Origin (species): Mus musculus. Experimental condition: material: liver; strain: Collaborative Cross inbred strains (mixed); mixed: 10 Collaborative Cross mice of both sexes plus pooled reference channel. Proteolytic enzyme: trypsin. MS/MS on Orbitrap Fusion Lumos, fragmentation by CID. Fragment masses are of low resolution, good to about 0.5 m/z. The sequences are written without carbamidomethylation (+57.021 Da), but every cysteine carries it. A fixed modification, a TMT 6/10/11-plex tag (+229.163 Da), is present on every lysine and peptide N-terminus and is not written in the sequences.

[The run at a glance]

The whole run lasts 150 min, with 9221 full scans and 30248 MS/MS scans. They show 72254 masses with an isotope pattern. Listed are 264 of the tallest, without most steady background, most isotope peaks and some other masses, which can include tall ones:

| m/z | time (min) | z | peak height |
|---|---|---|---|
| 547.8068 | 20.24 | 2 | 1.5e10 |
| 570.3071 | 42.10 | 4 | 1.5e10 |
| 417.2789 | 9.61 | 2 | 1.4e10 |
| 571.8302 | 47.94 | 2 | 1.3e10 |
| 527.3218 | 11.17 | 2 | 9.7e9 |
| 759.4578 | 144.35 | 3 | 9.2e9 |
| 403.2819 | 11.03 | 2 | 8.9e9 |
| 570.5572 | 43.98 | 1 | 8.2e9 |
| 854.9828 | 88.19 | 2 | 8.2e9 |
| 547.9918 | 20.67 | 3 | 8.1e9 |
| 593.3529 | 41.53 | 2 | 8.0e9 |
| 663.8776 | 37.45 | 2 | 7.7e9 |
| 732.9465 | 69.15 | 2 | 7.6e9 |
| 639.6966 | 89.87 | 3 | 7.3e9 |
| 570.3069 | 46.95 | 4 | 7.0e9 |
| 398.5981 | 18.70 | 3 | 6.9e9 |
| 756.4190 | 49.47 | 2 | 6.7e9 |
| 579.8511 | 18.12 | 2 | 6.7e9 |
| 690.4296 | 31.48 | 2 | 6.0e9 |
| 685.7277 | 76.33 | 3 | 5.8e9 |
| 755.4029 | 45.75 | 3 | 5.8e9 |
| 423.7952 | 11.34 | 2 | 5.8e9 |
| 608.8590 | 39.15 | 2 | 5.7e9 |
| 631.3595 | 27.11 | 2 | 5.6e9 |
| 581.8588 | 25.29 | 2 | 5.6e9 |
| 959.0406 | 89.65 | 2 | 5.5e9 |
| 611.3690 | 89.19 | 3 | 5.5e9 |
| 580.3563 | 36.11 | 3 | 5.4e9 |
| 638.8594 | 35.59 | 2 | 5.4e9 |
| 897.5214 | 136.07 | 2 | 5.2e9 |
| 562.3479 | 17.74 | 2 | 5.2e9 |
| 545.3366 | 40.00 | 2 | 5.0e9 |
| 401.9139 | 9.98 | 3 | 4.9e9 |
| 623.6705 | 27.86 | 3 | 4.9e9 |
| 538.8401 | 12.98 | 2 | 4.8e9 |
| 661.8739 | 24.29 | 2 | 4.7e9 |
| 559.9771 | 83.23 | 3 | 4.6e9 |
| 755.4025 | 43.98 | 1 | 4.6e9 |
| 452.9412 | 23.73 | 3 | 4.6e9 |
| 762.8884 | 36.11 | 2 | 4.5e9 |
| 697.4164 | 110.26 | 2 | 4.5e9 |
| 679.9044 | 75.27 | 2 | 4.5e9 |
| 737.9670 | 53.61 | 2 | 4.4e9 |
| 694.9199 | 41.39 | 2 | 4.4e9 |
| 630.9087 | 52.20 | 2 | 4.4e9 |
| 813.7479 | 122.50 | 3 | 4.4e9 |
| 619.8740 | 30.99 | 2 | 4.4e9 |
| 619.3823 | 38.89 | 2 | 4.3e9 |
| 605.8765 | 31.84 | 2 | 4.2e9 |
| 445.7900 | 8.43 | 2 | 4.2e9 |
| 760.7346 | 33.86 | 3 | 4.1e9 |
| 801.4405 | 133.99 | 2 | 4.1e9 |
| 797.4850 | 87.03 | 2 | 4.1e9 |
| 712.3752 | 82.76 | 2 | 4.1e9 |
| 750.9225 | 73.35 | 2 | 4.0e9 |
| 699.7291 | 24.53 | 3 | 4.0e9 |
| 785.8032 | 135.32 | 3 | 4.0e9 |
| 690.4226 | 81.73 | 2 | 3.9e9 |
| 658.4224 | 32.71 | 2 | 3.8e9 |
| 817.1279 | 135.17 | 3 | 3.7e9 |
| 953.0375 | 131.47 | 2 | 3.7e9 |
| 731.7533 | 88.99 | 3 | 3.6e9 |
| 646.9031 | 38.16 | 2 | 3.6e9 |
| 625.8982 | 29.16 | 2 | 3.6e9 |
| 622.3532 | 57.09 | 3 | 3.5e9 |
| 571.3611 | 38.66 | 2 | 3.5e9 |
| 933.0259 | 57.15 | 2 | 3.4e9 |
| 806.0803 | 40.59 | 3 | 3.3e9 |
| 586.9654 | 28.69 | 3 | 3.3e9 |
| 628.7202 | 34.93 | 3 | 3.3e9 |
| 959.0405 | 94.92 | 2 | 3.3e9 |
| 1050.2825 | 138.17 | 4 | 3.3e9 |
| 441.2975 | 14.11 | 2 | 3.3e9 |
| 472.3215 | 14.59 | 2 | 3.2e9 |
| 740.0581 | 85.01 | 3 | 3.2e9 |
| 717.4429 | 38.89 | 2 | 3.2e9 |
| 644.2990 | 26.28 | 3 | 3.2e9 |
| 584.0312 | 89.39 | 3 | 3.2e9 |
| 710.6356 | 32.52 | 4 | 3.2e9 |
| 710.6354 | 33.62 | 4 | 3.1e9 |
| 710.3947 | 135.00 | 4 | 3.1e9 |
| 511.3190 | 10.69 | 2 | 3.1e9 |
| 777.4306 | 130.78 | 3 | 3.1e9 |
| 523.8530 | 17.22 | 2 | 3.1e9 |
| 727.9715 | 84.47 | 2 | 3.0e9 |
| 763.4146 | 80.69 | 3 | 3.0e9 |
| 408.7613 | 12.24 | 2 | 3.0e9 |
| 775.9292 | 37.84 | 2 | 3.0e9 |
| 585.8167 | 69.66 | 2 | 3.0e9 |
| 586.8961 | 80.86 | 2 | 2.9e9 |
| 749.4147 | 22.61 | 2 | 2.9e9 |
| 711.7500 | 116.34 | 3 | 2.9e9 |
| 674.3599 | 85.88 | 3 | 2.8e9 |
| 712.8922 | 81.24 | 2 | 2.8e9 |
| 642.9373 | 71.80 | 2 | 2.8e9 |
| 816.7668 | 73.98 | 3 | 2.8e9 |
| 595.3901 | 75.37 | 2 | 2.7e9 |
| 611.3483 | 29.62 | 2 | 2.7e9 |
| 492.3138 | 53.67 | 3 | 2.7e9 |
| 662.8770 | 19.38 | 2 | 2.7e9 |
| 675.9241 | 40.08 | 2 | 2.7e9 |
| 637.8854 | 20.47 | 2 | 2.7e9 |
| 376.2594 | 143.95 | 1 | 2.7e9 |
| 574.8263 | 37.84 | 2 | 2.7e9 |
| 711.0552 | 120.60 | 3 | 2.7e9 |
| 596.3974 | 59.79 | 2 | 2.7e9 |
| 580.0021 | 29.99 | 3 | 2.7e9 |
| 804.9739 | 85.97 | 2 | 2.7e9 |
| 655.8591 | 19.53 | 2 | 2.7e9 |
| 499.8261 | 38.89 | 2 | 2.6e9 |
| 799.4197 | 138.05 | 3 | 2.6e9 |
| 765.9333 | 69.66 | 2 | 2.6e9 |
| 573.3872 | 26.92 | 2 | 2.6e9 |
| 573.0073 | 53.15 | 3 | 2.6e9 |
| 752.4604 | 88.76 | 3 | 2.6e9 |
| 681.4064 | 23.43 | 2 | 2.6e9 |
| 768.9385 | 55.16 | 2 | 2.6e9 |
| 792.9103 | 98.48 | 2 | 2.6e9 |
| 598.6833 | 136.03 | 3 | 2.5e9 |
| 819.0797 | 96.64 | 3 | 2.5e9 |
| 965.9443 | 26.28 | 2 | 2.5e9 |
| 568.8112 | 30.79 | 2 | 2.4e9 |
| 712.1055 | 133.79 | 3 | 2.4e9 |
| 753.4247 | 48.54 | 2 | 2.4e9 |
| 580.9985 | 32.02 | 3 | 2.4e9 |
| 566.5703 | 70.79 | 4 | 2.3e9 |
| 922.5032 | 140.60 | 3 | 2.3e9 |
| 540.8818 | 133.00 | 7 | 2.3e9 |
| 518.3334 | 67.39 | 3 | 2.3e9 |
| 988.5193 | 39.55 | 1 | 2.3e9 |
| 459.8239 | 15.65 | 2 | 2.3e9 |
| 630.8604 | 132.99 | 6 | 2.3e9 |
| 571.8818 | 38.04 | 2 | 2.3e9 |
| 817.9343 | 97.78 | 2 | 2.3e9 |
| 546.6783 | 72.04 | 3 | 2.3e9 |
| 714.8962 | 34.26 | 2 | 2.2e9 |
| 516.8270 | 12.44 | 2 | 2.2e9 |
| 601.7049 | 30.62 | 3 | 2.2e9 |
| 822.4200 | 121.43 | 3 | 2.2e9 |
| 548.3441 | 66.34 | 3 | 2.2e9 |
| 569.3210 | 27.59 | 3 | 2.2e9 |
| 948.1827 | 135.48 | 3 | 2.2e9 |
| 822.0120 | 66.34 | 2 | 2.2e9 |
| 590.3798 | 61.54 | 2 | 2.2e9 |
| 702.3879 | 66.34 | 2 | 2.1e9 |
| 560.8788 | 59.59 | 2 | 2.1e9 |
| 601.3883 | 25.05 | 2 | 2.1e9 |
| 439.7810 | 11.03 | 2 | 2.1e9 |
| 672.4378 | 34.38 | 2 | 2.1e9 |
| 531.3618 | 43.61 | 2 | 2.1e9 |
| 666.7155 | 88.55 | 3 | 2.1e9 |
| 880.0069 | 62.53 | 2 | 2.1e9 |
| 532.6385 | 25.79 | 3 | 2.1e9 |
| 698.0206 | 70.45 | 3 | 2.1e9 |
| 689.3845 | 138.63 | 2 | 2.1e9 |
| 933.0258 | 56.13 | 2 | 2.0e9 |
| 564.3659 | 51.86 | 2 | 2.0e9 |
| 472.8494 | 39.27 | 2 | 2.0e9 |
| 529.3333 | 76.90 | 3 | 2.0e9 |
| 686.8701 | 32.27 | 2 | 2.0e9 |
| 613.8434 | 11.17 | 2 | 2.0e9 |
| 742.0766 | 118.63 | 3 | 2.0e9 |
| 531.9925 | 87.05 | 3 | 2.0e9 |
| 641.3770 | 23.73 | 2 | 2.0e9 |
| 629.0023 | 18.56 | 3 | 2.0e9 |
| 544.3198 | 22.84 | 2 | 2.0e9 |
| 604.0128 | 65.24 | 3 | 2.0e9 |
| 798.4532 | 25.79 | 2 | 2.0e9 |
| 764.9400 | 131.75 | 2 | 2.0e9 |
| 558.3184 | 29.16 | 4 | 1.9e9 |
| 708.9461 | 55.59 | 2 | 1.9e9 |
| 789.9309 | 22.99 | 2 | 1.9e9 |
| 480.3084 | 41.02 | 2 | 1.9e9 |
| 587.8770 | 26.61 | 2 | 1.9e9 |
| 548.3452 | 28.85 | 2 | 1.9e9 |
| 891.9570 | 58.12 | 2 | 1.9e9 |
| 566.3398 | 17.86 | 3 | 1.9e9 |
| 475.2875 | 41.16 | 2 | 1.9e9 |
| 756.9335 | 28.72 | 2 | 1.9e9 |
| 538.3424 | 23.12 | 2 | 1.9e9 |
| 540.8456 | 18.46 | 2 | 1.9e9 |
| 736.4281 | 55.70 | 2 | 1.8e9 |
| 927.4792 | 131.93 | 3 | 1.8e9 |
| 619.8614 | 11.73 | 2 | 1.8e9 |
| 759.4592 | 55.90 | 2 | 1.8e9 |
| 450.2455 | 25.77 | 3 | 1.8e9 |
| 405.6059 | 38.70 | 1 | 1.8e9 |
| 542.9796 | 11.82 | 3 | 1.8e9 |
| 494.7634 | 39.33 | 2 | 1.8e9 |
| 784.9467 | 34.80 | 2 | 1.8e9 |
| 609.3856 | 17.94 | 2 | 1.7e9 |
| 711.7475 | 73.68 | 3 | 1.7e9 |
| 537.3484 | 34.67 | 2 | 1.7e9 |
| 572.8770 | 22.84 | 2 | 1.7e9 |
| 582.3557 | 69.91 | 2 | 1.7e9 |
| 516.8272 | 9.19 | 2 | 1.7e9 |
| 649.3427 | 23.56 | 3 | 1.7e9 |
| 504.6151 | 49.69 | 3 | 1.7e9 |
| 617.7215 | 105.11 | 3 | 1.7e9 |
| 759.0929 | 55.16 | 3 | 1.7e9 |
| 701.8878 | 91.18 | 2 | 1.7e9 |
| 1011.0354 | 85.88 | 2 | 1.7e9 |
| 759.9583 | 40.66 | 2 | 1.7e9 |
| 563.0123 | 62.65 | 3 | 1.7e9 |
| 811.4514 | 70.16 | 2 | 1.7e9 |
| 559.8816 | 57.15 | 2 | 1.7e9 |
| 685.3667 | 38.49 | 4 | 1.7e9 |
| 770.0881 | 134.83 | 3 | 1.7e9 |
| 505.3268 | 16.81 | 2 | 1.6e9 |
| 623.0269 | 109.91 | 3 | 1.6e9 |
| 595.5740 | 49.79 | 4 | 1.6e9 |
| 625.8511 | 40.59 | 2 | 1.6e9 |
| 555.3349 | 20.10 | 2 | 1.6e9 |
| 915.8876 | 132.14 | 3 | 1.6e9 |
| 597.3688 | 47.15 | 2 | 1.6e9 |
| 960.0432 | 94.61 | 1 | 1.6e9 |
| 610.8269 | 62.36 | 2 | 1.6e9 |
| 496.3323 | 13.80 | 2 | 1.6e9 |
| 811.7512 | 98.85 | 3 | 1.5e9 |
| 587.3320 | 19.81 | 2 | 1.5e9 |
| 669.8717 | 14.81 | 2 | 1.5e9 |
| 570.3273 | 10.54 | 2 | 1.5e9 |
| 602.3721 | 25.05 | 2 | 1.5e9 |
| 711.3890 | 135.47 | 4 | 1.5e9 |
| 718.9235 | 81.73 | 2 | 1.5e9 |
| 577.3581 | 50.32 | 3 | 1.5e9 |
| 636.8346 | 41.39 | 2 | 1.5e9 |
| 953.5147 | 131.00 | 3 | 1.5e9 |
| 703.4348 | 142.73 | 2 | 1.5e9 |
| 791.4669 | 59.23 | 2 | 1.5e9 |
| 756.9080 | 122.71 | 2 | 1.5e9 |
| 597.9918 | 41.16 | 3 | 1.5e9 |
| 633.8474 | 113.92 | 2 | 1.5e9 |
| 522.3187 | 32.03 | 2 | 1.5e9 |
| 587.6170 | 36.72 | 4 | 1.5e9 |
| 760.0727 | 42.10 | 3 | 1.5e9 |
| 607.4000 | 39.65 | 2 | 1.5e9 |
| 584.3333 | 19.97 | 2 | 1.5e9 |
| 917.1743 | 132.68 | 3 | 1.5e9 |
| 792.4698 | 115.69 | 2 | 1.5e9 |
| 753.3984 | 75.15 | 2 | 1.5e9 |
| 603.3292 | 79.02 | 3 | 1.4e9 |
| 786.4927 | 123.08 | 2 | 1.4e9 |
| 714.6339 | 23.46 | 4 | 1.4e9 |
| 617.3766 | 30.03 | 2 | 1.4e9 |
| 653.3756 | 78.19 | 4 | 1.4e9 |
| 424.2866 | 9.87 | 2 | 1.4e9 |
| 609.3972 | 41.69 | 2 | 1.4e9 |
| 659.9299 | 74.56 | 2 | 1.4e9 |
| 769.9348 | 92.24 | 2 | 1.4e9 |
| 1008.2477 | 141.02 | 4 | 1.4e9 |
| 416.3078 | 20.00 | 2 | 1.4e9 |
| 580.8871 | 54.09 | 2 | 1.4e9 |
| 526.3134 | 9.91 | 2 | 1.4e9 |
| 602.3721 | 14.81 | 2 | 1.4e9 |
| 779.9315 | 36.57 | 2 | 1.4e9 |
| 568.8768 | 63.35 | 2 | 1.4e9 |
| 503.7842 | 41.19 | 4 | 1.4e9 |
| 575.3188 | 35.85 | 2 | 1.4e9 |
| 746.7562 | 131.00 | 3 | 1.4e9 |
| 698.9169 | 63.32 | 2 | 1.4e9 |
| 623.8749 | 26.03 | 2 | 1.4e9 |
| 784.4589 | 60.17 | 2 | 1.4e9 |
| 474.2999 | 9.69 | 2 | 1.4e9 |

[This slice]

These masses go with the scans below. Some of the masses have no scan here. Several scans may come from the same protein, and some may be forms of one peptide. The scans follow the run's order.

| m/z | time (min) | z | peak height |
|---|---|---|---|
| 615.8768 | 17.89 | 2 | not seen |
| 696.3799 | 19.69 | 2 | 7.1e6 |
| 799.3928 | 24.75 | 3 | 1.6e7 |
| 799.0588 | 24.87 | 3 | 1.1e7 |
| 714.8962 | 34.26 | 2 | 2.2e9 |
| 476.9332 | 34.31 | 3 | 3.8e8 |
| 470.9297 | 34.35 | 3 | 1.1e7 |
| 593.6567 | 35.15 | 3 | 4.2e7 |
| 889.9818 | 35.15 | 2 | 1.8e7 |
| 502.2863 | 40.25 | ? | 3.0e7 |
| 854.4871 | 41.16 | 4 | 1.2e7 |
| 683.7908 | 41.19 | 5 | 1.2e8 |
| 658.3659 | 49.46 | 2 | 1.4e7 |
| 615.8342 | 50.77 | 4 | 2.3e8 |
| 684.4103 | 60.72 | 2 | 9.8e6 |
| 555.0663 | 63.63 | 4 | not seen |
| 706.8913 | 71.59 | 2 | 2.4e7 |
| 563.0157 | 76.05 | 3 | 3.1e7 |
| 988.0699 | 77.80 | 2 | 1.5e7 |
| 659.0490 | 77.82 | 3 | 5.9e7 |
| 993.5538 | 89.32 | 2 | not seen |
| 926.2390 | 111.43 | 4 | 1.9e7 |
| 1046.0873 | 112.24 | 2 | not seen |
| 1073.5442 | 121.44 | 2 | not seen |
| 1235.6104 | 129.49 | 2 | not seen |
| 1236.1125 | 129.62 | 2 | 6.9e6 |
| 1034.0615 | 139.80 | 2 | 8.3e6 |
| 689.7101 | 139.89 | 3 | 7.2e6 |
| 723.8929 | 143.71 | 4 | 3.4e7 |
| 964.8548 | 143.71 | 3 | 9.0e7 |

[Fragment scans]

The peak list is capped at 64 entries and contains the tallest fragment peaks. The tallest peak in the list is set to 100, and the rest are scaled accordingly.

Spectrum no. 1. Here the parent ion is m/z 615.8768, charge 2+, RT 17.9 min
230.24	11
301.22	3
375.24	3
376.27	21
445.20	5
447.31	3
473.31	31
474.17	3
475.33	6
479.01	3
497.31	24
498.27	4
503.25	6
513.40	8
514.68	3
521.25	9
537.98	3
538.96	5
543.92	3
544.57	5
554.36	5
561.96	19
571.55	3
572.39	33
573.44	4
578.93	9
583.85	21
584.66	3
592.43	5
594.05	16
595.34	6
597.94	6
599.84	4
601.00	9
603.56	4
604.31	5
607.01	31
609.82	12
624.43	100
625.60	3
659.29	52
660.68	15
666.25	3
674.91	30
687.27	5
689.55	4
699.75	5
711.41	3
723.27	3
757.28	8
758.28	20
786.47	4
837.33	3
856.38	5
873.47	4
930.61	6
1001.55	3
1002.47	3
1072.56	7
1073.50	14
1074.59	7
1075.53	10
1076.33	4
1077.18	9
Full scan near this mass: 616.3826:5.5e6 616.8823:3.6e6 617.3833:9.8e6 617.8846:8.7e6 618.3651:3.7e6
Peak annotations: 376.27 y1 +K, 473.31 y2 +P, 572.39 y3 +V, 786.47 y5 +VD, 873.47 y6 +S, 930.61 y7 +G, 301.22 b1 +A, 445.20 b3 +GS, 659.29 b5 +VD, 758.28 b6 +V, 554.36 y3-H2O, 607.01 precursor-H2O++, 474.17 y2 13C, 573.44 y3 13C
Sequence: AGSVDVPK, probability 99%
Source protein: 28S rRNA (cytosine-C(5))-methyltransferase (Nop2, Q922K7)

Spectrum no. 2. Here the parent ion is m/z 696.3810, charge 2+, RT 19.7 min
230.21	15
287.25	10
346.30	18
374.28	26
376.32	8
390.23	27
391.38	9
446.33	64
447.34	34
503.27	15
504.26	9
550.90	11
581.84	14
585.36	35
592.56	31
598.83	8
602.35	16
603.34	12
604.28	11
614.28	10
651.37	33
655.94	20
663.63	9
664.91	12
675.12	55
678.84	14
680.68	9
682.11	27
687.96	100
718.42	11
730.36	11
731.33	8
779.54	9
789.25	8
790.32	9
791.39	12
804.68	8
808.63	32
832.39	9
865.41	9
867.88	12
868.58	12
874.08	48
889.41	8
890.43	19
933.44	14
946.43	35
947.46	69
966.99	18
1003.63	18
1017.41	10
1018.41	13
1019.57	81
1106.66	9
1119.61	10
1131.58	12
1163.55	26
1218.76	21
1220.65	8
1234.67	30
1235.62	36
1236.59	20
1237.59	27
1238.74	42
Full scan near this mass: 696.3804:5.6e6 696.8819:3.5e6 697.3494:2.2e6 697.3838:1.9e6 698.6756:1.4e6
Peak annotations: 446.33 y4, 790.32 y7 +QTD, 889.41 y8 +V, 390.23 b1 +C, 503.27 b2 +I, 602.35 b3 +V, 730.36 b4 +Q, 946.43 b6 +TD, 1017.41 b7 +A, 391.38 b1 13C
Sequence: CIVQTDAISR, probability 98%
Source protein: von Willebrand factor (Vwf, Q8CIZ8)

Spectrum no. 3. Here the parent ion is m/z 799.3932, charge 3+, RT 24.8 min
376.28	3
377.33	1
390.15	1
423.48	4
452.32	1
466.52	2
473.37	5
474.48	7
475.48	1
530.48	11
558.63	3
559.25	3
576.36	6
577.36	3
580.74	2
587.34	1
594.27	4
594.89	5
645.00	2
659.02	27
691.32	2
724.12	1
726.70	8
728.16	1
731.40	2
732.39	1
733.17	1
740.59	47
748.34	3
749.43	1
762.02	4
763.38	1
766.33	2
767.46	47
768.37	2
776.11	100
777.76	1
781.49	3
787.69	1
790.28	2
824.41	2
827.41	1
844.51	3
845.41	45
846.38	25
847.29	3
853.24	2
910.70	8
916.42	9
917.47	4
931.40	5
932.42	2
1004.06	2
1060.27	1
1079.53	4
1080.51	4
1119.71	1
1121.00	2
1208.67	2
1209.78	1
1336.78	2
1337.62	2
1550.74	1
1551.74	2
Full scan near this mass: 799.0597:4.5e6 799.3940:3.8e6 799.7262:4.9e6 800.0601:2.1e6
Peak annotations: 376.28 y1 +K, 576.36 y3 +TV, 748.34 y5 +GD, 845.41 y6 +P, 916.42 y7 +A, 1079.53 y8 +Y, 1336.78 y11 +GAE, 931.40 b5, 530.48 b6++ +Q, 558.63 b7++ +G, 594.27 b8++ +A, 659.02 b9++ +E, 740.59 b10++ +Y, 776.11 b11++ +A, 766.33 a4, 577.36 y3 13C, 749.43 y5 13C, 846.38 y6 13C, 917.47 y7 13C, 932.42 b5 13C, 1080.51 y8 13C, 1337.62 y11 13C
Sequence: CPCFHQGAEYAPGDTVK isolated at M+1, probability 99%
Source protein: von Willebrand factor (Vwf, Q8CIZ8)

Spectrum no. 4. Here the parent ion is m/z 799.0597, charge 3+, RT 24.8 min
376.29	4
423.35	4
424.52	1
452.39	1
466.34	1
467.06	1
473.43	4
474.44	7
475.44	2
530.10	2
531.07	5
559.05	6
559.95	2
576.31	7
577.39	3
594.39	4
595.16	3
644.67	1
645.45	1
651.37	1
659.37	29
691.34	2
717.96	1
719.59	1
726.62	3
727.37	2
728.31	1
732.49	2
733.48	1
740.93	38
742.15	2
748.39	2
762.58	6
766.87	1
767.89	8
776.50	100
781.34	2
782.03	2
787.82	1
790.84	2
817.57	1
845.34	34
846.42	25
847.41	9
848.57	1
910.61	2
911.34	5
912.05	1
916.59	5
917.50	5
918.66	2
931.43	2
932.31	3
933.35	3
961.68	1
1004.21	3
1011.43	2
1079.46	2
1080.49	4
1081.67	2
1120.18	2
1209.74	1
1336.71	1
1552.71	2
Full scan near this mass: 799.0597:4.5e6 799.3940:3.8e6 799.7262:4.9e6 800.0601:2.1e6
Peak annotations: 376.29 y1 +K, 576.31 y3 +TV, 845.34 y6 +PGD, 423.35 y6++, 916.59 y7 +A, 1079.46 y8 +Y, 1336.71 y11 +GAE, 931.43 b5, 594.39 b8++ +QGA, 910.61 b14++, 577.39 y3 13C
Sequence: CPCFHQGAEYAPGDTVK, probability 99%
Source protein: von Willebrand factor (Vwf, Q8CIZ8)

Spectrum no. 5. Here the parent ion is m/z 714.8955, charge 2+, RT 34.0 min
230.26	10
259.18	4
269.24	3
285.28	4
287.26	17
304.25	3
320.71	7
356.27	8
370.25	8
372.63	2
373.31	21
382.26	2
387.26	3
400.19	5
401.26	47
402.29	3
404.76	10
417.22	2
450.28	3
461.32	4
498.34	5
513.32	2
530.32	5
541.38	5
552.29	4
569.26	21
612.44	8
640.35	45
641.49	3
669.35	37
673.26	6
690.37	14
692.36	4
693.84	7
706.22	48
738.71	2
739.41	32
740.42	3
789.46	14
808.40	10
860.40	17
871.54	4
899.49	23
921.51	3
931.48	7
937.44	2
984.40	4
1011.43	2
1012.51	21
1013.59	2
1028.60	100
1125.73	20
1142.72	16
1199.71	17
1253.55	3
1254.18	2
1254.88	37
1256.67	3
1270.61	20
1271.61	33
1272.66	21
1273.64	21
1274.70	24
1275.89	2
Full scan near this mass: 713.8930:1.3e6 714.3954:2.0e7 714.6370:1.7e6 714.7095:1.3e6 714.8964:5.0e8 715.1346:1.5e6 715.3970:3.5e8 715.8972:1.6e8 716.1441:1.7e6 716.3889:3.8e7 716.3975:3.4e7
Peak annotations: 304.25 y2 +ER, 417.22 y3 +L, 530.32 y4 +L, 690.37 y5 +C, 789.46 y6 +V, 860.40 y7 +A, 931.48 y8 +A, 1028.60 y9 +P, 1142.72 y10 +N, 287.26 b1 +G, 401.26 b2 +N, 498.34 b3 +P, 569.26 b4 +A, 640.35 b5 +A, 739.41 b6 +V, 899.49 b7 +C, 1012.51 b8 +L, 1125.73 b9 +L, 1254.88 b10 +E, 400.19 y3-NH3, 513.32 y4-NH3, 673.26 y5-NH3, 552.29 b4-NH3, 259.18 a1, 373.31 a2, 541.38 a4, 612.44 a5, 871.54 a7, 706.22 precursor-H2O++, 402.29 b2 13C, 641.49 b5 13C, 740.42 b6 13C, 1013.59 b8 13C
Sequence: GNPAAVCLLER, probability 99%
Source protein: Phenazine biosynthesis-like domain-containing protein 1 (Pbld1, Q9DCG6) (or a close relative)

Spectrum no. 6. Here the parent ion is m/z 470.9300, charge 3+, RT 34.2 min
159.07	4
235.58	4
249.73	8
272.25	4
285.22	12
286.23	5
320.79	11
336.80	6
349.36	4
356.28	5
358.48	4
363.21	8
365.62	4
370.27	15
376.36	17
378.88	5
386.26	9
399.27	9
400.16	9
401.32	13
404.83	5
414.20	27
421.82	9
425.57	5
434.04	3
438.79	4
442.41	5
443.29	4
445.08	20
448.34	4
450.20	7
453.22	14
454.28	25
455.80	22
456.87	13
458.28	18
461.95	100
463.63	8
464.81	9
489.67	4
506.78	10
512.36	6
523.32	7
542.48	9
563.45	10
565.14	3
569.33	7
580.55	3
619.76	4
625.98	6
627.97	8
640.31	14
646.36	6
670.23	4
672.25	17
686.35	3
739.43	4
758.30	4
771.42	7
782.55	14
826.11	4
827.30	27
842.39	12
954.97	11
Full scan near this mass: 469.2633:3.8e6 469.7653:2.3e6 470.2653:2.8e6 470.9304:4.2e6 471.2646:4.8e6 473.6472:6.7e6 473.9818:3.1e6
Relative to scan 5, this peptide measures about 18.01 Da lighter. Shared peaks include scan 5's b2, b4, b5 and b6. Moved by the same mass: that scan's y3 to 399.27, y4 to 512.36, y5 to 672.25, y6 to 771.42, y7 to 842.39.
Peak annotations: 399.27 y3 +LE(-h2o)R, 512.36 y4 +L, 672.25 y5 +C, 336.80 y5++, 771.42 y6 +V, 386.26 y6++, 842.39 y7 +A, 421.82 y7++, 401.32 b2 +GN, 249.73 b3++ +P, 569.33 b4 +A, 285.22 b4++, 640.31 b5 +A, 320.79 b5++, 739.43 b6 +V, 370.27 b6++, 450.20 b7++ +C, 506.78 b8++ +L, 563.45 b9++ +L
Sequence: GNPAAVCLLE(-h2o)R, probability 80%
Source protein: Phenazine biosynthesis-like domain-containing protein 1 (Pbld1, Q9DCG6) (or a close relative), if the peptide is right

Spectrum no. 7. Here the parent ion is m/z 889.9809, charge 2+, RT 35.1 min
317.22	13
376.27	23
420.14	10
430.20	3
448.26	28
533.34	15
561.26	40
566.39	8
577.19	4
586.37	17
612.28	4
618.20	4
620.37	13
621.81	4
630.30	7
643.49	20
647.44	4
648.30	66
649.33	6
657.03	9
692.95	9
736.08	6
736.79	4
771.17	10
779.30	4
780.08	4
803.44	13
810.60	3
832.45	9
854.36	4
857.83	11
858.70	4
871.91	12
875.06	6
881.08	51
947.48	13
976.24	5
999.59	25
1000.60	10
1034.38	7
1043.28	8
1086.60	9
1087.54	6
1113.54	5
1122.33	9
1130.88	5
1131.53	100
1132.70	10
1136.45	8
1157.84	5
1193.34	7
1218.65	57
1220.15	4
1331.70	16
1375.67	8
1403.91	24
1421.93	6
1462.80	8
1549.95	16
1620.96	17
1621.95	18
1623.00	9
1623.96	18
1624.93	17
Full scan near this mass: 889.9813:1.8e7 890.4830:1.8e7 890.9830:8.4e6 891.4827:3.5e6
Peak annotations: 376.27 y1 +K, 586.37 y3 +PI, 643.49 y4 +G, 803.44 y5 +C, 947.48 y7 +GS, 1131.53 y9 +PS, 566.39 y9++, 1218.65 y10 +S, 1331.70 y11 +L, 1462.80 y12 +M, 317.22 b1 +S, 448.26 b2 +M, 561.26 b3 +L, 648.30 b4 +S, 832.45 b6 +PS, 1136.45 b9 +GSC, 1113.54 y9-H2O, 430.20 b2-H2O, 630.30 b4-H2O, 420.14 a2, 533.34 a3, 620.37 a4, 1375.67 a12, 881.08 precursor-H2O++, 649.33 b4 13C, 1132.70 y9 13C
Sequence: SMLSPSGSCGPIK, probability 99%
Source protein: General transcription factor II-I (Gtf2i, Q9ESZ8)

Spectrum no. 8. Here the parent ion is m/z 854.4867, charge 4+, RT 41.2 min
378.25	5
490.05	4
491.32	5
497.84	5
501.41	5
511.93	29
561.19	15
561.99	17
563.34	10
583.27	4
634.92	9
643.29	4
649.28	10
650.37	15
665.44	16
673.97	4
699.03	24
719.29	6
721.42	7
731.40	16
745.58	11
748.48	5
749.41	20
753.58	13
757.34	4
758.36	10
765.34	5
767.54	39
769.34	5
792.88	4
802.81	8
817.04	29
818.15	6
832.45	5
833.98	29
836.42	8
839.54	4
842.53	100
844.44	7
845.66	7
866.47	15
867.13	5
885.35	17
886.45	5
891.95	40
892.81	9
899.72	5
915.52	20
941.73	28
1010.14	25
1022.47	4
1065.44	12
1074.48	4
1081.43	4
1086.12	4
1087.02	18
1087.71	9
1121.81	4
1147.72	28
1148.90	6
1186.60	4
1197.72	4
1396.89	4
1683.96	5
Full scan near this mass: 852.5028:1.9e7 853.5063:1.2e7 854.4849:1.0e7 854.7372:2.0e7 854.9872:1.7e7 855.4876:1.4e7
Peak annotations: 719.29 y4, 915.52 y6 +PV, 665.44 y8++ +GK, 1683.96 y11 +PQE, 842.53 y11++, 891.95 y12++ +V, 941.73 y13++ +V, 1010.14 y14++ +H, 673.97 y14+++, 1147.72 y16++ +FQ, 844.44 y18+++ +HV, 501.41 b3 +ATV, 757.34 b6 +QGA, 885.35 b7 +Q, 1022.47 b8 +H, 511.93 b8++, 1121.81 b9 +V, 561.19 b9++, 634.92 b10++ +F, 1396.89 b11 +Q, 699.03 b11++, 767.54 b12++ +H, 817.04 b13++ +V, 866.47 b14++ +V, 758.36 b12-H2O++, 886.45 b7 13C
Sequence: ATVQGAQHVFQHVVPQEGKPVTNQK, probability 99%
Source protein: Bleomycin hydrolase (Blmh, Q8R016)

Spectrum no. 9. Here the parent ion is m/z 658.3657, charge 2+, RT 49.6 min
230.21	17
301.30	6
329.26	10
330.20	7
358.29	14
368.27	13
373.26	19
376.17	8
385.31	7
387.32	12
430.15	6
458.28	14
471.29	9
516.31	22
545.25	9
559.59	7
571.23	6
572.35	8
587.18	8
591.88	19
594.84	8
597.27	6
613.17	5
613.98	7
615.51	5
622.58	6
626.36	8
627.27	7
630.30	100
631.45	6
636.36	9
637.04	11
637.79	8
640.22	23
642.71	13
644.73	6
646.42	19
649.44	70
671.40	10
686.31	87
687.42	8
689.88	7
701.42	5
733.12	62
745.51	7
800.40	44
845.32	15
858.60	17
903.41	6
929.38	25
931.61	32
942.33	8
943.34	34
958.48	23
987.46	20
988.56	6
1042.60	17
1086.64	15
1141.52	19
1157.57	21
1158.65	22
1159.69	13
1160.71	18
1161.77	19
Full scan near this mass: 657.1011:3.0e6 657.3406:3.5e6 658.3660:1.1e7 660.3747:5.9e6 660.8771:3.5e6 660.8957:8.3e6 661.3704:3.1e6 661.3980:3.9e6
Peak annotations: 385.31 y3 +PLR, 516.31 y4 +M, 630.30 y5 +N, 373.26 y6++ +D, 987.46 y8 +EL, 329.26 b1 +V, 458.28 b2 +E, 571.23 b3 +L, 686.31 b4 +D, 800.40 b5 +N, 931.61 b6 +M, 1141.52 b8 +PL, 368.27 y3-NH3, 301.30 a1, 903.41 a6, 649.44 precursor-H2O++, 631.45 y5 13C, 687.42 b4 13C, 988.56 y8 13C
Sequence: VELDNMPLR, probability 99%
Source protein: Non-POU domain-containing octamer-binding protein (Nono, Q3TMM5)

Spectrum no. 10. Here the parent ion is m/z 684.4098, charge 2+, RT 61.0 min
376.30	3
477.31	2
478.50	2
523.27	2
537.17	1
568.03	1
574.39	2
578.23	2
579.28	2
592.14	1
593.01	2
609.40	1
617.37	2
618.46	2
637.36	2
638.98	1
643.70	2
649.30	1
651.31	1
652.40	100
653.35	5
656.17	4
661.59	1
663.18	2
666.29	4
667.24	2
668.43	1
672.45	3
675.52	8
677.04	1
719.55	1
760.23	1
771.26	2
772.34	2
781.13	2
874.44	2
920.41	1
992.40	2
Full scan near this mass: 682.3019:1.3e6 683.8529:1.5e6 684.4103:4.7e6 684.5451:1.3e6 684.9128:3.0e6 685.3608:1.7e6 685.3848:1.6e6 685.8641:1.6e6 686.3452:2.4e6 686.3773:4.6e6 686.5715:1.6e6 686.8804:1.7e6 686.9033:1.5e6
Peak annotations: 376.30 y1 +K, 637.36 y3 +NF, 992.40 b7, 675.52 precursor-H2O++
Sequence: M(ox)ALAVNFK, probability 60%
Source protein: NTF2-related export protein 2 (Nxt2, Q3UNA4), if the peptide is right

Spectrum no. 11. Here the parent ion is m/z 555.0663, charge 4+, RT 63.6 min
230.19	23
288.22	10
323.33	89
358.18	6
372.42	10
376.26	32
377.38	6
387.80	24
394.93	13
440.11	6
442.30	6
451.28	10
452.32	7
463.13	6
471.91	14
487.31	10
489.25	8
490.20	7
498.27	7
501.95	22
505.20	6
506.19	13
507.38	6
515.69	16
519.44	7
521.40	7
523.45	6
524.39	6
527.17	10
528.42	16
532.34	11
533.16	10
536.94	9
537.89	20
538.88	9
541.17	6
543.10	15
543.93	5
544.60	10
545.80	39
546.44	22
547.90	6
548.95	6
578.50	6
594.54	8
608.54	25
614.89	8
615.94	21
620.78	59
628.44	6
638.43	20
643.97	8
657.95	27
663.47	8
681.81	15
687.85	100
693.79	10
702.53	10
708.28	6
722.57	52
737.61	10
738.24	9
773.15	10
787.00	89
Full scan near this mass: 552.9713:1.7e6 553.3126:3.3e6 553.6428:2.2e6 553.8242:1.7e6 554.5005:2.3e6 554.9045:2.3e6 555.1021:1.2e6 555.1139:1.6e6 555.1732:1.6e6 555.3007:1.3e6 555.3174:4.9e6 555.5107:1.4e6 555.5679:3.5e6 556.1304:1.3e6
Peak annotations: 376.26 y1 +K, 532.34 y2 +R, 323.33 y3++ +L, 387.80 y4++ +E, 501.95 y6++ +VE, 638.43 y8++ +CL, 702.53 y9++ +Q, 738.24 y10++ +A, 372.42 b4++, 471.91 b6++ +AQ, 608.54 b8++ +CL, 657.95 b9++ +V, 722.57 b10++ +E, 787.00 b11++ +E, 628.44 y3-NH3, 377.38 y1 13C
Sequence: VREEAQCLVEELRK, probability 99%
Source protein: Cytochrome P450 2C38 (Cyp2c38, P56655)

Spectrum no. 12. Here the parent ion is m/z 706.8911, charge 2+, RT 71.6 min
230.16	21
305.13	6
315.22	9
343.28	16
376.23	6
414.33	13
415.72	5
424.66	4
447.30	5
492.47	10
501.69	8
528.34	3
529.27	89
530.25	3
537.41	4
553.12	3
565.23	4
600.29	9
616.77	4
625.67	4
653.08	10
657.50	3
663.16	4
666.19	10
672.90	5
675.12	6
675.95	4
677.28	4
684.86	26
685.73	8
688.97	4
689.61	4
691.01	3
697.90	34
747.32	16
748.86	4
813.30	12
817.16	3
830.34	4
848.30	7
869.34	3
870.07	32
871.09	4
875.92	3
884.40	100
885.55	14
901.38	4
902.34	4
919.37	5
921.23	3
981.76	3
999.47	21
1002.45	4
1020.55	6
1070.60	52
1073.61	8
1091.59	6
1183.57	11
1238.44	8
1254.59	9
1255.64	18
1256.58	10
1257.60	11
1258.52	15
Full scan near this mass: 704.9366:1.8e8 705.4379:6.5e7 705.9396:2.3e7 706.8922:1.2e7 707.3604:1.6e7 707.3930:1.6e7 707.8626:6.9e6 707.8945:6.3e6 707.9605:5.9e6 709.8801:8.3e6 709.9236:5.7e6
Peak annotations: 565.23 y5, 666.19 y6 +T, 813.30 y7 +F, 884.40 y8 +A, 999.47 y9 +D, 1070.60 y10 +A, 343.28 b1 +I, 414.33 b2 +A, 529.27 b3 +D, 600.29 b4 +A, 747.32 b5 +F, 848.30 b6 +T, 919.37 b7 +A, 1020.55 b8 +T, 1091.59 b9 +A, 1238.44 b10 +F, 305.13 y2-NH3, 376.23 y3-NH3, 830.34 b6-H2O, 901.38 b7-H2O, 1002.45 b8-H2O, 1073.61 b9-H2O, 315.22 a1, 697.90 precursor-H2O++, 530.25 b3 13C, 885.55 y8 13C
Sequence: IADAFTATAFR, probability 99%
Source protein: Phenazine biosynthesis-like domain-containing protein 1 (Pbld1, Q9DCG6) (or a close relative)

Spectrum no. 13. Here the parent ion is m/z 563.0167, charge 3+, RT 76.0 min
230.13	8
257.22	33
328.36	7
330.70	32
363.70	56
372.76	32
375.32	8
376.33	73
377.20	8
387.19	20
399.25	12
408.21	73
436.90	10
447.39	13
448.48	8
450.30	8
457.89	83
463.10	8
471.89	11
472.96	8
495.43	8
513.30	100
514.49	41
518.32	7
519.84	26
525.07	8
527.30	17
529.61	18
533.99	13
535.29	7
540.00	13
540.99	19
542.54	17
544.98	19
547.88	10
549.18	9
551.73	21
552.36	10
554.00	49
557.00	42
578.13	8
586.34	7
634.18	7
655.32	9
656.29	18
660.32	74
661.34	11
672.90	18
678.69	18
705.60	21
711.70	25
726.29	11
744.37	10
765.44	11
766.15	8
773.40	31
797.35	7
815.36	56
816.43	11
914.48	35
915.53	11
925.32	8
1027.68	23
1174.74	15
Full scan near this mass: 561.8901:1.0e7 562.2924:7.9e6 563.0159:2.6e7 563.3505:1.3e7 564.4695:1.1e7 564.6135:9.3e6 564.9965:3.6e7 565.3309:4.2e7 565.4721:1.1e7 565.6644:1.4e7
Peak annotations: 376.33 y1 +K, 513.30 y2 +H, 257.22 y2++, 660.32 y3 +F, 330.70 y3++, 773.40 y4 +L, 387.19 y4++, 436.90 y5++ +V, 551.73 y8++ +SAA, 586.34 b4, 744.37 b6 +SA, 372.76 b6++, 815.36 b7 +A, 408.21 b7++, 914.48 b8 +V, 457.89 b8++, 1027.68 b9 +L, 1174.74 b10 +F, 656.29 b11++ +H, 655.32 b5-H2O, 363.70 b6-H2O++, 797.35 b7-H2O, 399.25 b7-H2O++, 557.00 precursor-H2O+++, 377.20 y1 13C, 661.34 y3 13C, 816.43 b7 13C, 915.53 b8 13C
Sequence: ATLASAAVLFHK, probability 99%
Source protein: Phenazine biosynthesis-like domain-containing protein 1 (Pbld1, Q9DCG6)

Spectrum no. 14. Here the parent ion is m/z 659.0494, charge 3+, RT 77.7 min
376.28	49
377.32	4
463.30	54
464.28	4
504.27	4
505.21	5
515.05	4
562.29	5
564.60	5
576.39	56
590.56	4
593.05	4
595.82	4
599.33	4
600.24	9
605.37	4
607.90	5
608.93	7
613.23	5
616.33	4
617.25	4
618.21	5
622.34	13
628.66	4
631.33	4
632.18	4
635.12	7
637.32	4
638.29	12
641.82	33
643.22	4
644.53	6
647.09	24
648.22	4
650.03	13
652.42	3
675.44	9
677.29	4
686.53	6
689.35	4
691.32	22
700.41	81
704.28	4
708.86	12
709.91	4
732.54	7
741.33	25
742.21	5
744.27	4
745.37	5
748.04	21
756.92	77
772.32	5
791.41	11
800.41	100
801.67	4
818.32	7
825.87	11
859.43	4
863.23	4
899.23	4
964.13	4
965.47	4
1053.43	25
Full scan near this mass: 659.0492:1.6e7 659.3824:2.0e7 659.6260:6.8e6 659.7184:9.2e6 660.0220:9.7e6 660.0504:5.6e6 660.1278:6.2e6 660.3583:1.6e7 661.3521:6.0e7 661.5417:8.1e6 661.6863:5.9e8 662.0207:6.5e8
Peak annotations: 376.28 y1 +K, 463.30 y2 +S, 576.39 y3 +I, 675.44 y4 +V, 732.54 y5 +G, 741.33 b5, 622.34 b10++, 700.41 b12++ +GV, 756.92 b13++ +I, 800.41 b14++ +S, 652.42 b4-H2O, 641.82 b11-H2O++, 691.32 b12-H2O++, 748.04 b13-H2O++, 791.41 b14-H2O++, 377.32 y1 13C, 464.28 y2 13C, 742.21 b5 13C
Sequence: VLLDAPCSGTGVISK, probability 90%
Source protein: 28S rRNA (cytosine-C(5))-methyltransferase (Nop2, Q922K7)

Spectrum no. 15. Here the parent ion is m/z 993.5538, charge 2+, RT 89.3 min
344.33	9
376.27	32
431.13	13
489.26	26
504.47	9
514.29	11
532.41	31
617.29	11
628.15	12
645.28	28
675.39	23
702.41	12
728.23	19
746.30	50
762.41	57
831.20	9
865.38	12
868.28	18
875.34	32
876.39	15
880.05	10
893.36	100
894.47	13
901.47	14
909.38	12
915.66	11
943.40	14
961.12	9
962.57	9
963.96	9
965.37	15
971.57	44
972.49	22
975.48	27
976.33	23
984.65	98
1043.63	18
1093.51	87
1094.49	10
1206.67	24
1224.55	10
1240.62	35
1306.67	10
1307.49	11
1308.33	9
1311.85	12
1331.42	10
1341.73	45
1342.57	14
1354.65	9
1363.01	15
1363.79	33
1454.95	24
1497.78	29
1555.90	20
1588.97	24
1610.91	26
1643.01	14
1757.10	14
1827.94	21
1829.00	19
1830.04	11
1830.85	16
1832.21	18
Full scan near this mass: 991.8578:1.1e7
Peak annotations: 376.27 y1 +K, 489.26 y2 +L, 675.39 y4 +GE, 762.41 y5 +S, 1093.51 y8 +VTM, 1240.62 y9 +F, 1341.73 y10 +T, 1454.95 y11 +L, 1555.90 y12 +T, 1643.01 y13 +S, 344.33 b1 +N, 431.13 b2 +S, 532.41 b3 +T, 645.28 b4 +L, 746.30 b5 +T, 1224.55 b9, 1311.85 b10 +S, 1497.78 b12 +GE, 1610.91 b13 +L, 514.29 b3-H2O, 628.15 b4-NH3, 875.34 b6-H2O, 975.48 b7-NH3, 1206.67 b9-H2O, 617.29 a4, 865.38 a6, 728.23 b5-H2O or y11++, 893.36 y6 or b6, 984.65 precursor-H2O++, 1094.49 y8 13C, 1342.57 y10 13C
Sequence: NSTLTFVTMSGELK, probability 99%
Source protein: Phenazine biosynthesis-like domain-containing protein 1 (Pbld1, Q9DCG6) (or a close relative)

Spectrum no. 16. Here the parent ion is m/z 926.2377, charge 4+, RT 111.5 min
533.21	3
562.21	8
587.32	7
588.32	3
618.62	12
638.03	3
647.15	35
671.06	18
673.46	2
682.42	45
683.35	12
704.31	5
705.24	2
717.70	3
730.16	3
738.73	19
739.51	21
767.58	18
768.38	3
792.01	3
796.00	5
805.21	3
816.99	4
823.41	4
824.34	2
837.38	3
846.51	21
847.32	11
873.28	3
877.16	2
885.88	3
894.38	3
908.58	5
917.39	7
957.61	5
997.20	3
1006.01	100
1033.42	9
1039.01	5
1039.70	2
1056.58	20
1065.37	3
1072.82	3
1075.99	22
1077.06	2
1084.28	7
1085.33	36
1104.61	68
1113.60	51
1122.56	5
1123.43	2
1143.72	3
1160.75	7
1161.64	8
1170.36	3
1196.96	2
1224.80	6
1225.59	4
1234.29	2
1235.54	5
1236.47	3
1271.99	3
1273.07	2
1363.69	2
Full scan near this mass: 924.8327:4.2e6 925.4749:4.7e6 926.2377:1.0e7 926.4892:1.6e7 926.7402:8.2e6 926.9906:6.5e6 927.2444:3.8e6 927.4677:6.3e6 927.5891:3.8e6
Peak annotations: 587.32 y3 +PNK, 1006.01 y17++, 671.06 y17+++, 562.21 b3 +FGQ, 704.31 b5 +AA, 1065.37 b8 +TME, 1122.56 b9 +G, 1235.54 b10 +I, 618.62 b10++, 1363.69 b12 +GA, 682.42 b12++, 767.58 b14++ +IG, 846.51 b16++ +GT, 1075.99 y19-NH3++ or y19-H2O++, 588.32 y3 13C, 705.24 b5 13C, 1123.43 b9 13C, 1236.47 b10 13C
Sequence: FGQAATMEGIGAIGGTPPAFNRPAPGAEFAPNK isolated at M+1, probability 90%

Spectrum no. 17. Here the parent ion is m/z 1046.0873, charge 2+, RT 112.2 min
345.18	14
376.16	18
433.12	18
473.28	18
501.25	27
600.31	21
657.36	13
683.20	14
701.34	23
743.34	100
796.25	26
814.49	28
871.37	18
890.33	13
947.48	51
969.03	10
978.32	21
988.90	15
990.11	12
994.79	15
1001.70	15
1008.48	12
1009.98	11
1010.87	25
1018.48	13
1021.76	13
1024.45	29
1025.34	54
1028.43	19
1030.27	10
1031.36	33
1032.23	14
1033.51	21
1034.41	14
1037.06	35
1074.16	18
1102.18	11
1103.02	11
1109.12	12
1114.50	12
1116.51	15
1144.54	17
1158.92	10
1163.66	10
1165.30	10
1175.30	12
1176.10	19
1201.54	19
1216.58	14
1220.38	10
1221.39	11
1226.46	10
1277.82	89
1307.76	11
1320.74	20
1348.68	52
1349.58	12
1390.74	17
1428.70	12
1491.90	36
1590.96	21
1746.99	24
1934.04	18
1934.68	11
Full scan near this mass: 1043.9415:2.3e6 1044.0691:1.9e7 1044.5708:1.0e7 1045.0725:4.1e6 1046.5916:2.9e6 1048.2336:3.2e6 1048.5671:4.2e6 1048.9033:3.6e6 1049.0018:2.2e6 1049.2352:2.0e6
Peak annotations: 376.16 y1 +K, 433.12 y2 +G, 743.34 y5 +PNV, 890.33 y6 +F, 947.48 y7 +G, 1277.82 y10 +GCI, 1390.74 y11 +I, 1491.90 y12 +T, 1590.96 y13 +V, 1746.99 y15 +GV, 345.18 b1 +D, 501.25 b3 +GV, 600.31 b4 +V, 701.34 b5 +T, 814.49 b6 +I, 871.37 b7 +G, 1031.36 b8 +C, 1144.54 b9 +I, 1201.54 b10 +G, 1348.68 b11 +F, 683.20 b5-H2O, 473.28 a3, 796.25 y13++ or b6-H2O, 1037.06 precursor-H2O++, 1032.23 b8 13C, 1349.58 b11 13C
Sequence: DGVVTIGCIGFPNVGK, probability 99%
Source protein: Guanine nucleotide-binding protein-like 1 (Gnl1, P36916)

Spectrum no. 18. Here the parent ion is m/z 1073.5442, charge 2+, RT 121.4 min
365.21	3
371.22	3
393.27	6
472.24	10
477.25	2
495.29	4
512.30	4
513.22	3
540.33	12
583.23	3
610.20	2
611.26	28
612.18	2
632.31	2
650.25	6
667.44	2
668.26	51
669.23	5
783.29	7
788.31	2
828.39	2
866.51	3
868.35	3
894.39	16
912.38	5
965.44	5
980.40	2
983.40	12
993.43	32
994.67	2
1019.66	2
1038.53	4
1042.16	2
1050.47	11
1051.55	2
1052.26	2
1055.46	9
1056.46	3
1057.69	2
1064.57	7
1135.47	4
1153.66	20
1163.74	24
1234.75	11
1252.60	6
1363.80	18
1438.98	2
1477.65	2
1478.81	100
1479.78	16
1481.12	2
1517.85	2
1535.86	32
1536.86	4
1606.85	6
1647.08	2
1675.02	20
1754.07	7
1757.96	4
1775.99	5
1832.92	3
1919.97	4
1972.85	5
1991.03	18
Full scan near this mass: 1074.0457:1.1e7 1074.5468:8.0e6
Peak annotations: 371.22 y4, 472.24 y5 +T, 668.26 y7 +PV, 783.29 y8 +D, 912.38 y9 +E, 983.40 y10 +A, 1153.66 y12 +GI, 1252.60 y13 +V, 1535.86 y15 +PW, 1606.85 y16 +A, 1754.07 y17 +F, 393.27 b1 +Y, 540.33 b2 +F, 611.26 b3 +A, 993.43 b6 +PWV, 1050.47 b7 +G, 1163.74 b8 +I, 1234.75 b9 +A, 1363.80 b10 +E, 1478.81 b11 +D, 1675.02 b13 +PV, 1775.99 b14 +T, 1832.92 b15 +G, 1919.97 b16 +S, 1991.03 b17 +A, 650.25 y7-H2O, 1517.85 y15-H2O, 1757.96 b14-H2O, 1972.85 b17-H2O, 365.21 a1, 512.30 a2, 583.23 a3, 866.51 a5, 894.39 b5 or y9-H2O, 1064.57 precursor-H2O++, 612.18 b3 13C, 669.23 y7 13C, 1051.55 b7 13C, 1479.78 b11 13C, 1536.86 y15 13C
Sequence: YFAPWVGIAEDPVTGSAH, probability 99%
Source protein: Phenazine biosynthesis-like domain-containing protein 1 (Pbld1, Q9DCG6)

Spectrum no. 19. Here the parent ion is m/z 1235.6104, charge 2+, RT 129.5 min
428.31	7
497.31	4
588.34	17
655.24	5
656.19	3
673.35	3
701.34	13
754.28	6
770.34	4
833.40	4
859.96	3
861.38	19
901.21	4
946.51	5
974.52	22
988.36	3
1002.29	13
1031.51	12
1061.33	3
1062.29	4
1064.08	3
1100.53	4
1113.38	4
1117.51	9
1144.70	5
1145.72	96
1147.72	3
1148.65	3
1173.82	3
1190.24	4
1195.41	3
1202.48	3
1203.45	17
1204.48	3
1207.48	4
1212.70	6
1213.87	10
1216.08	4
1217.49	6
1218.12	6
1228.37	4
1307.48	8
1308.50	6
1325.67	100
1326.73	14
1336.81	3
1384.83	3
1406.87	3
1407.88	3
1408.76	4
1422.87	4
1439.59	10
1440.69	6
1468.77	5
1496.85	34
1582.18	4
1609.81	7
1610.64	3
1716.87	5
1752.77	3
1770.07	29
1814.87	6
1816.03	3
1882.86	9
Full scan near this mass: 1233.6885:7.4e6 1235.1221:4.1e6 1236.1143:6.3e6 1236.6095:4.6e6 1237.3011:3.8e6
Peak annotations: 754.28 y5, 1002.29 y7 +TF, 1325.67 y10 +PPE, 1439.59 y11 +N, 1496.85 y12 +G, 1609.81 y13 +L, 1770.07 y14 +C, 1882.86 y15 +I, 428.31 b2 +VV, 588.34 b3 +C, 701.34 b4 +I, 861.38 b5 +C, 974.52 b6 +L, 1031.51 b7 +G, 1145.72 b8 +N, 1468.77 b11 +PPE, 1716.87 b13 +TF, 1113.38 y8-H2O, 1307.48 y10-H2O, 1752.77 y14-NH3, 673.35 a4, 833.40 a5, 946.51 a6, 1117.51 a8, 1326.73 y10 13C, 1440.69 y11 13C, 1610.64 y13 13C
Sequence: VVCICLGNPPETFTWEYR, probability 99%
Source protein: Bleomycin hydrolase (Blmh, Q8R016)

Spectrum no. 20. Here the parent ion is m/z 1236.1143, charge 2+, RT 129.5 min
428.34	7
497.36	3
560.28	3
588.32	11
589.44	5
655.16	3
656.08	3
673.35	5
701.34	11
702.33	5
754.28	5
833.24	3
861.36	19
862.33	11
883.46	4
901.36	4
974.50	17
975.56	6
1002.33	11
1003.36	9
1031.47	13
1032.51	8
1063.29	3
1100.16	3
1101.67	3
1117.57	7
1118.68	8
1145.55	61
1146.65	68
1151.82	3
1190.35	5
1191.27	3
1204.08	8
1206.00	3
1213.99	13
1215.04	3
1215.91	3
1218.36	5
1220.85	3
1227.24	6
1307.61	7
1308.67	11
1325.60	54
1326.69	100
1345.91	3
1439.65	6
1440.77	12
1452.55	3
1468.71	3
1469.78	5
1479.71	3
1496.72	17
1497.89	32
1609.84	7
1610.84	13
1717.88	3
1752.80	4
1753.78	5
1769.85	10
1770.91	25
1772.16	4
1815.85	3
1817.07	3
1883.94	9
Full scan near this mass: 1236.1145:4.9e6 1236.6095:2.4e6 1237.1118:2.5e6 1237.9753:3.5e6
Peak annotations: 754.28 y5, 901.36 y6 +F, 1002.33 y7 +T, 1325.60 y10 +PPE, 1439.65 y11 +N, 1496.72 y12 +G, 1609.84 y13 +L, 1769.85 y14 +C, 428.34 b2 +VV, 588.32 b3 +C, 701.34 b4 +I, 861.36 b5 +C, 974.50 b6 +L, 1031.47 b7 +G, 1145.55 b8 +N, 1468.71 b11 +PPE, 883.46 y6-H2O, 1307.61 y10-H2O, 1308.67 y10-NH3, 1479.71 y12-NH3, 1752.80 y14-NH3, 560.28 a3, 673.35 a4, 1117.57 a8, 1440.77 a11, 589.44 b3 13C, 702.33 b4 13C, 862.33 b5 13C, 975.56 b6 13C, 1032.51 b7 13C, 1753.78 y14-NH3 13C
Sequence: VVCICLGNPPETFTWEYR isolated at M+1, probability 65%; alternatively VVCICLGN(deam)PPETFTWEYR, probability 30%
Source protein: Bleomycin hydrolase (Blmh, Q8R016)

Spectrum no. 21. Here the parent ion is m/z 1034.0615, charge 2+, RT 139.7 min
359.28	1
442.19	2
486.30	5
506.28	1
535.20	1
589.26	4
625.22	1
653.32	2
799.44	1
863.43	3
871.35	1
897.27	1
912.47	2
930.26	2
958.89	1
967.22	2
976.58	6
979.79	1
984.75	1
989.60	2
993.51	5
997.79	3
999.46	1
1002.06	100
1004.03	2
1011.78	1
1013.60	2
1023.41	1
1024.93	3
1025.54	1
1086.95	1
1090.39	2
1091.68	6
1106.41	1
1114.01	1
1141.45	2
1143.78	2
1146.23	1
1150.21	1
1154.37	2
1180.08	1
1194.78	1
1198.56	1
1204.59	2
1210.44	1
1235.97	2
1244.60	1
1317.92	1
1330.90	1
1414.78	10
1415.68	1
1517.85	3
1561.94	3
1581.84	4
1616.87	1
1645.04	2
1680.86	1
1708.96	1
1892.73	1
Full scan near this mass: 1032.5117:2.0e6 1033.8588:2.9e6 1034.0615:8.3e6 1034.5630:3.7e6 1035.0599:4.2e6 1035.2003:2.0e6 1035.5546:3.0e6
Peak annotations: 486.30 y4, 1091.68 y9, 1414.78 y12 +PII, 1561.94 y13 +F, 863.43 b5, 976.58 b6 +I, 1581.84 b11, 1680.86 b12 +V, 1024.93 precursor-H2O++, 1415.68 y12 13C
Sequence: EM(ox)FPIINQFTDVLVR, probability 99%
Source protein: Cytochrome P450 3A13 (Cyp3a13, Q64464)

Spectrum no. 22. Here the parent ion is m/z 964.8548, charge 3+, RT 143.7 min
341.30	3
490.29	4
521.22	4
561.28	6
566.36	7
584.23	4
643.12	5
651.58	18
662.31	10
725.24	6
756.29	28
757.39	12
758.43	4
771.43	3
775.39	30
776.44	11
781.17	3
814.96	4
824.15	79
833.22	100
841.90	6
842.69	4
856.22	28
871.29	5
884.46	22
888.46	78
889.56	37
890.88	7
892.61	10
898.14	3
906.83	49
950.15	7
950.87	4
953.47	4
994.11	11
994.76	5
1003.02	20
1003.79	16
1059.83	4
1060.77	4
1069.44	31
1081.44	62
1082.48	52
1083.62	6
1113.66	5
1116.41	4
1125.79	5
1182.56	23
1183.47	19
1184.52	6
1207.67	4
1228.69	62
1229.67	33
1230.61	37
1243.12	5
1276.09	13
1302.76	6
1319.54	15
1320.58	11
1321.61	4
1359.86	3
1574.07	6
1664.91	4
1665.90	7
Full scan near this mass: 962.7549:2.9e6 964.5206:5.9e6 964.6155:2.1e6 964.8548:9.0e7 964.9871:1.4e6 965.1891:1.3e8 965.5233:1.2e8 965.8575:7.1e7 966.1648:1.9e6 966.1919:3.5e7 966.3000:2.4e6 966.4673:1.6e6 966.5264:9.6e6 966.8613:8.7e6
Peak annotations: 643.12 y5, 756.29 y6 +L, 871.29 y7 +D, 1081.44 y9 +PL, 1182.56 y10 +T, 1319.54 y11 +H, 833.22 y14++ +PTF, 890.88 y15++ +D, 1003.02 y17++ +PQ, 1276.09 y22++, 490.29 b2 +LF, 561.28 b3 +A, 662.31 b4 +T, 775.39 b5 +L, 888.46 b6 +L, 1113.66 b8 +PQ, 1228.69 b9 +D, 856.22 b13++, 906.83 b14++ +T, 1069.44 b17++ +PLD, 1125.79 b18++ +L, 1359.86 b22++, 994.11 y17-H2O++, 651.58 y11-H2O++ or y11-NH3++, 776.44 b5 13C, 889.56 b6 13C, 1082.48 y9 13C, 1183.47 y10 13C, 1229.67 b9 13C, 1320.58 y11 13C
Sequence: LFATLLPQDPTFHTPLDLYAYAR, probability 99%
Source protein: Galectin-3-binding protein (Lgals3bp, Q07797)

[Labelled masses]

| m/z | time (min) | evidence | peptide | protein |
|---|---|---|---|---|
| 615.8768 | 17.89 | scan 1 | AGSVDVPK | Nop2 |
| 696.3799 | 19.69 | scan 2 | CIVQTDAISR | Vwf |
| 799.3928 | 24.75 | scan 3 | CPCFHQGAEYAPGDTVK isolated at M+1 | Vwf |
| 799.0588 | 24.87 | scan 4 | CPCFHQGAEYAPGDTVK | Vwf |
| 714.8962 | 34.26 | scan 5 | GNPAAVCLLER | Pbld1 (or a close relative) |
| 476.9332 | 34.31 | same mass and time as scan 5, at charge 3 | GNPAAVCLLER | Pbld1 (or a close relative) |
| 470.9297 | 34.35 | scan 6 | GNPAAVCLLE(-h2o)R (uncertain) | Pbld1 (or a close relative), if the peptide is right |
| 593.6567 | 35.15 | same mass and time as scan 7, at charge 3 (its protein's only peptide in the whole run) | SMLSPSGSCGPIK | Gtf2i (rests on one peptide) |
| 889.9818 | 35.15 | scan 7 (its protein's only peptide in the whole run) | SMLSPSGSCGPIK | Gtf2i (rests on one peptide) |
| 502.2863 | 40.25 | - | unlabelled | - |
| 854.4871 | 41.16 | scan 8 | ATVQGAQHVFQHVVPQEGKPVTNQK | Blmh |
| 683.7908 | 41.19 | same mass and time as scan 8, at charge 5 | ATVQGAQHVFQHVVPQEGKPVTNQK | Blmh |
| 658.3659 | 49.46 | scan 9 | VELDNMPLR | Nono |
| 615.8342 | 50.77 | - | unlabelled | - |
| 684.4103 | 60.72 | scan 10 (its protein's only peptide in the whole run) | M(ox)ALAVNFK (uncertain) | Nxt2, if the peptide is right (rests on one peptide) |
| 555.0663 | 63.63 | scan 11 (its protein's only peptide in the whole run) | VREEAQCLVEELRK | Cyp2c38 (rests on one peptide) |
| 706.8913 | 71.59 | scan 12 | IADAFTATAFR | Pbld1 (or a close relative) |
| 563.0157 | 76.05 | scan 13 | ATLASAAVLFHK | Pbld1 |
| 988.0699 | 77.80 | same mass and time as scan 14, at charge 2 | VLLDAPCSGTGVISK | Nop2 |
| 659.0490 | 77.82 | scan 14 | VLLDAPCSGTGVISK | Nop2 |
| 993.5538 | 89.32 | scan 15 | NSTLTFVTMSGELK | Pbld1 (or a close relative) |
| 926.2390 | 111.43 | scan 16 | FGQAATMEGIGAIGGTPPAFNRPAPGAEFAPNK isolated at M+1 | - |
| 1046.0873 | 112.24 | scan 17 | DGVVTIGCIGFPNVGK | Gnl1 |
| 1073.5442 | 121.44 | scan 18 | YFAPWVGIAEDPVTGSAH | Pbld1 |
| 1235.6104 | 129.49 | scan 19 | VVCICLGNPPETFTWEYR | Blmh |
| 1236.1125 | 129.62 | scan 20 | VVCICLGNPPETFTWEYR isolated at M+1 (uncertain) | Blmh |
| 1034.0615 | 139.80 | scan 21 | EM(ox)FPIINQFTDVLVR | Cyp3a13 |
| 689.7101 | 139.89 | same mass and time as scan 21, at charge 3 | EM(ox)FPIINQFTDVLVR | Cyp3a13 |
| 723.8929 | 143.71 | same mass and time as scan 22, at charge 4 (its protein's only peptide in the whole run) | LFATLLPQDPTFHTPLDLYAYAR | Lgals3bp (rests on one peptide) |
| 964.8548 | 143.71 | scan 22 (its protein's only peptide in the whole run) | LFATLLPQDPTFHTPLDLYAYAR | Lgals3bp (rests on one peptide) |

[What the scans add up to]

- Scans 1 and 14: 2 peptides of 28S rRNA (cytosine-C(5))-methyltransferase (Nop2, Q922K7). These scans cover residues 57-64 and 442-456 of its 793 residues.
- Scans 2, 3 and 4: 2 peptides of von Willebrand factor (Vwf, Q8CIZ8). These scans cover residues 827-843 and 2605-2614 of its 2813 residues.
- Scans 5, 12, 13, 15 and 18: 5 peptides of Phenazine biosynthesis-like domain-containing protein 1 (Pbld1, Q9DCG6). These scans cover residues 7-28, 82-93, 98-111 and 217-234 of its 288 residues. 3 of the peptides could also come from a close relative. Scan 6 may belong here too.
- Scans 8, 19 and 20: 2 peptides of Bleomycin hydrolase (Blmh, Q8R016). These scans cover residues 44-68 and 219-236 of its 455 residues.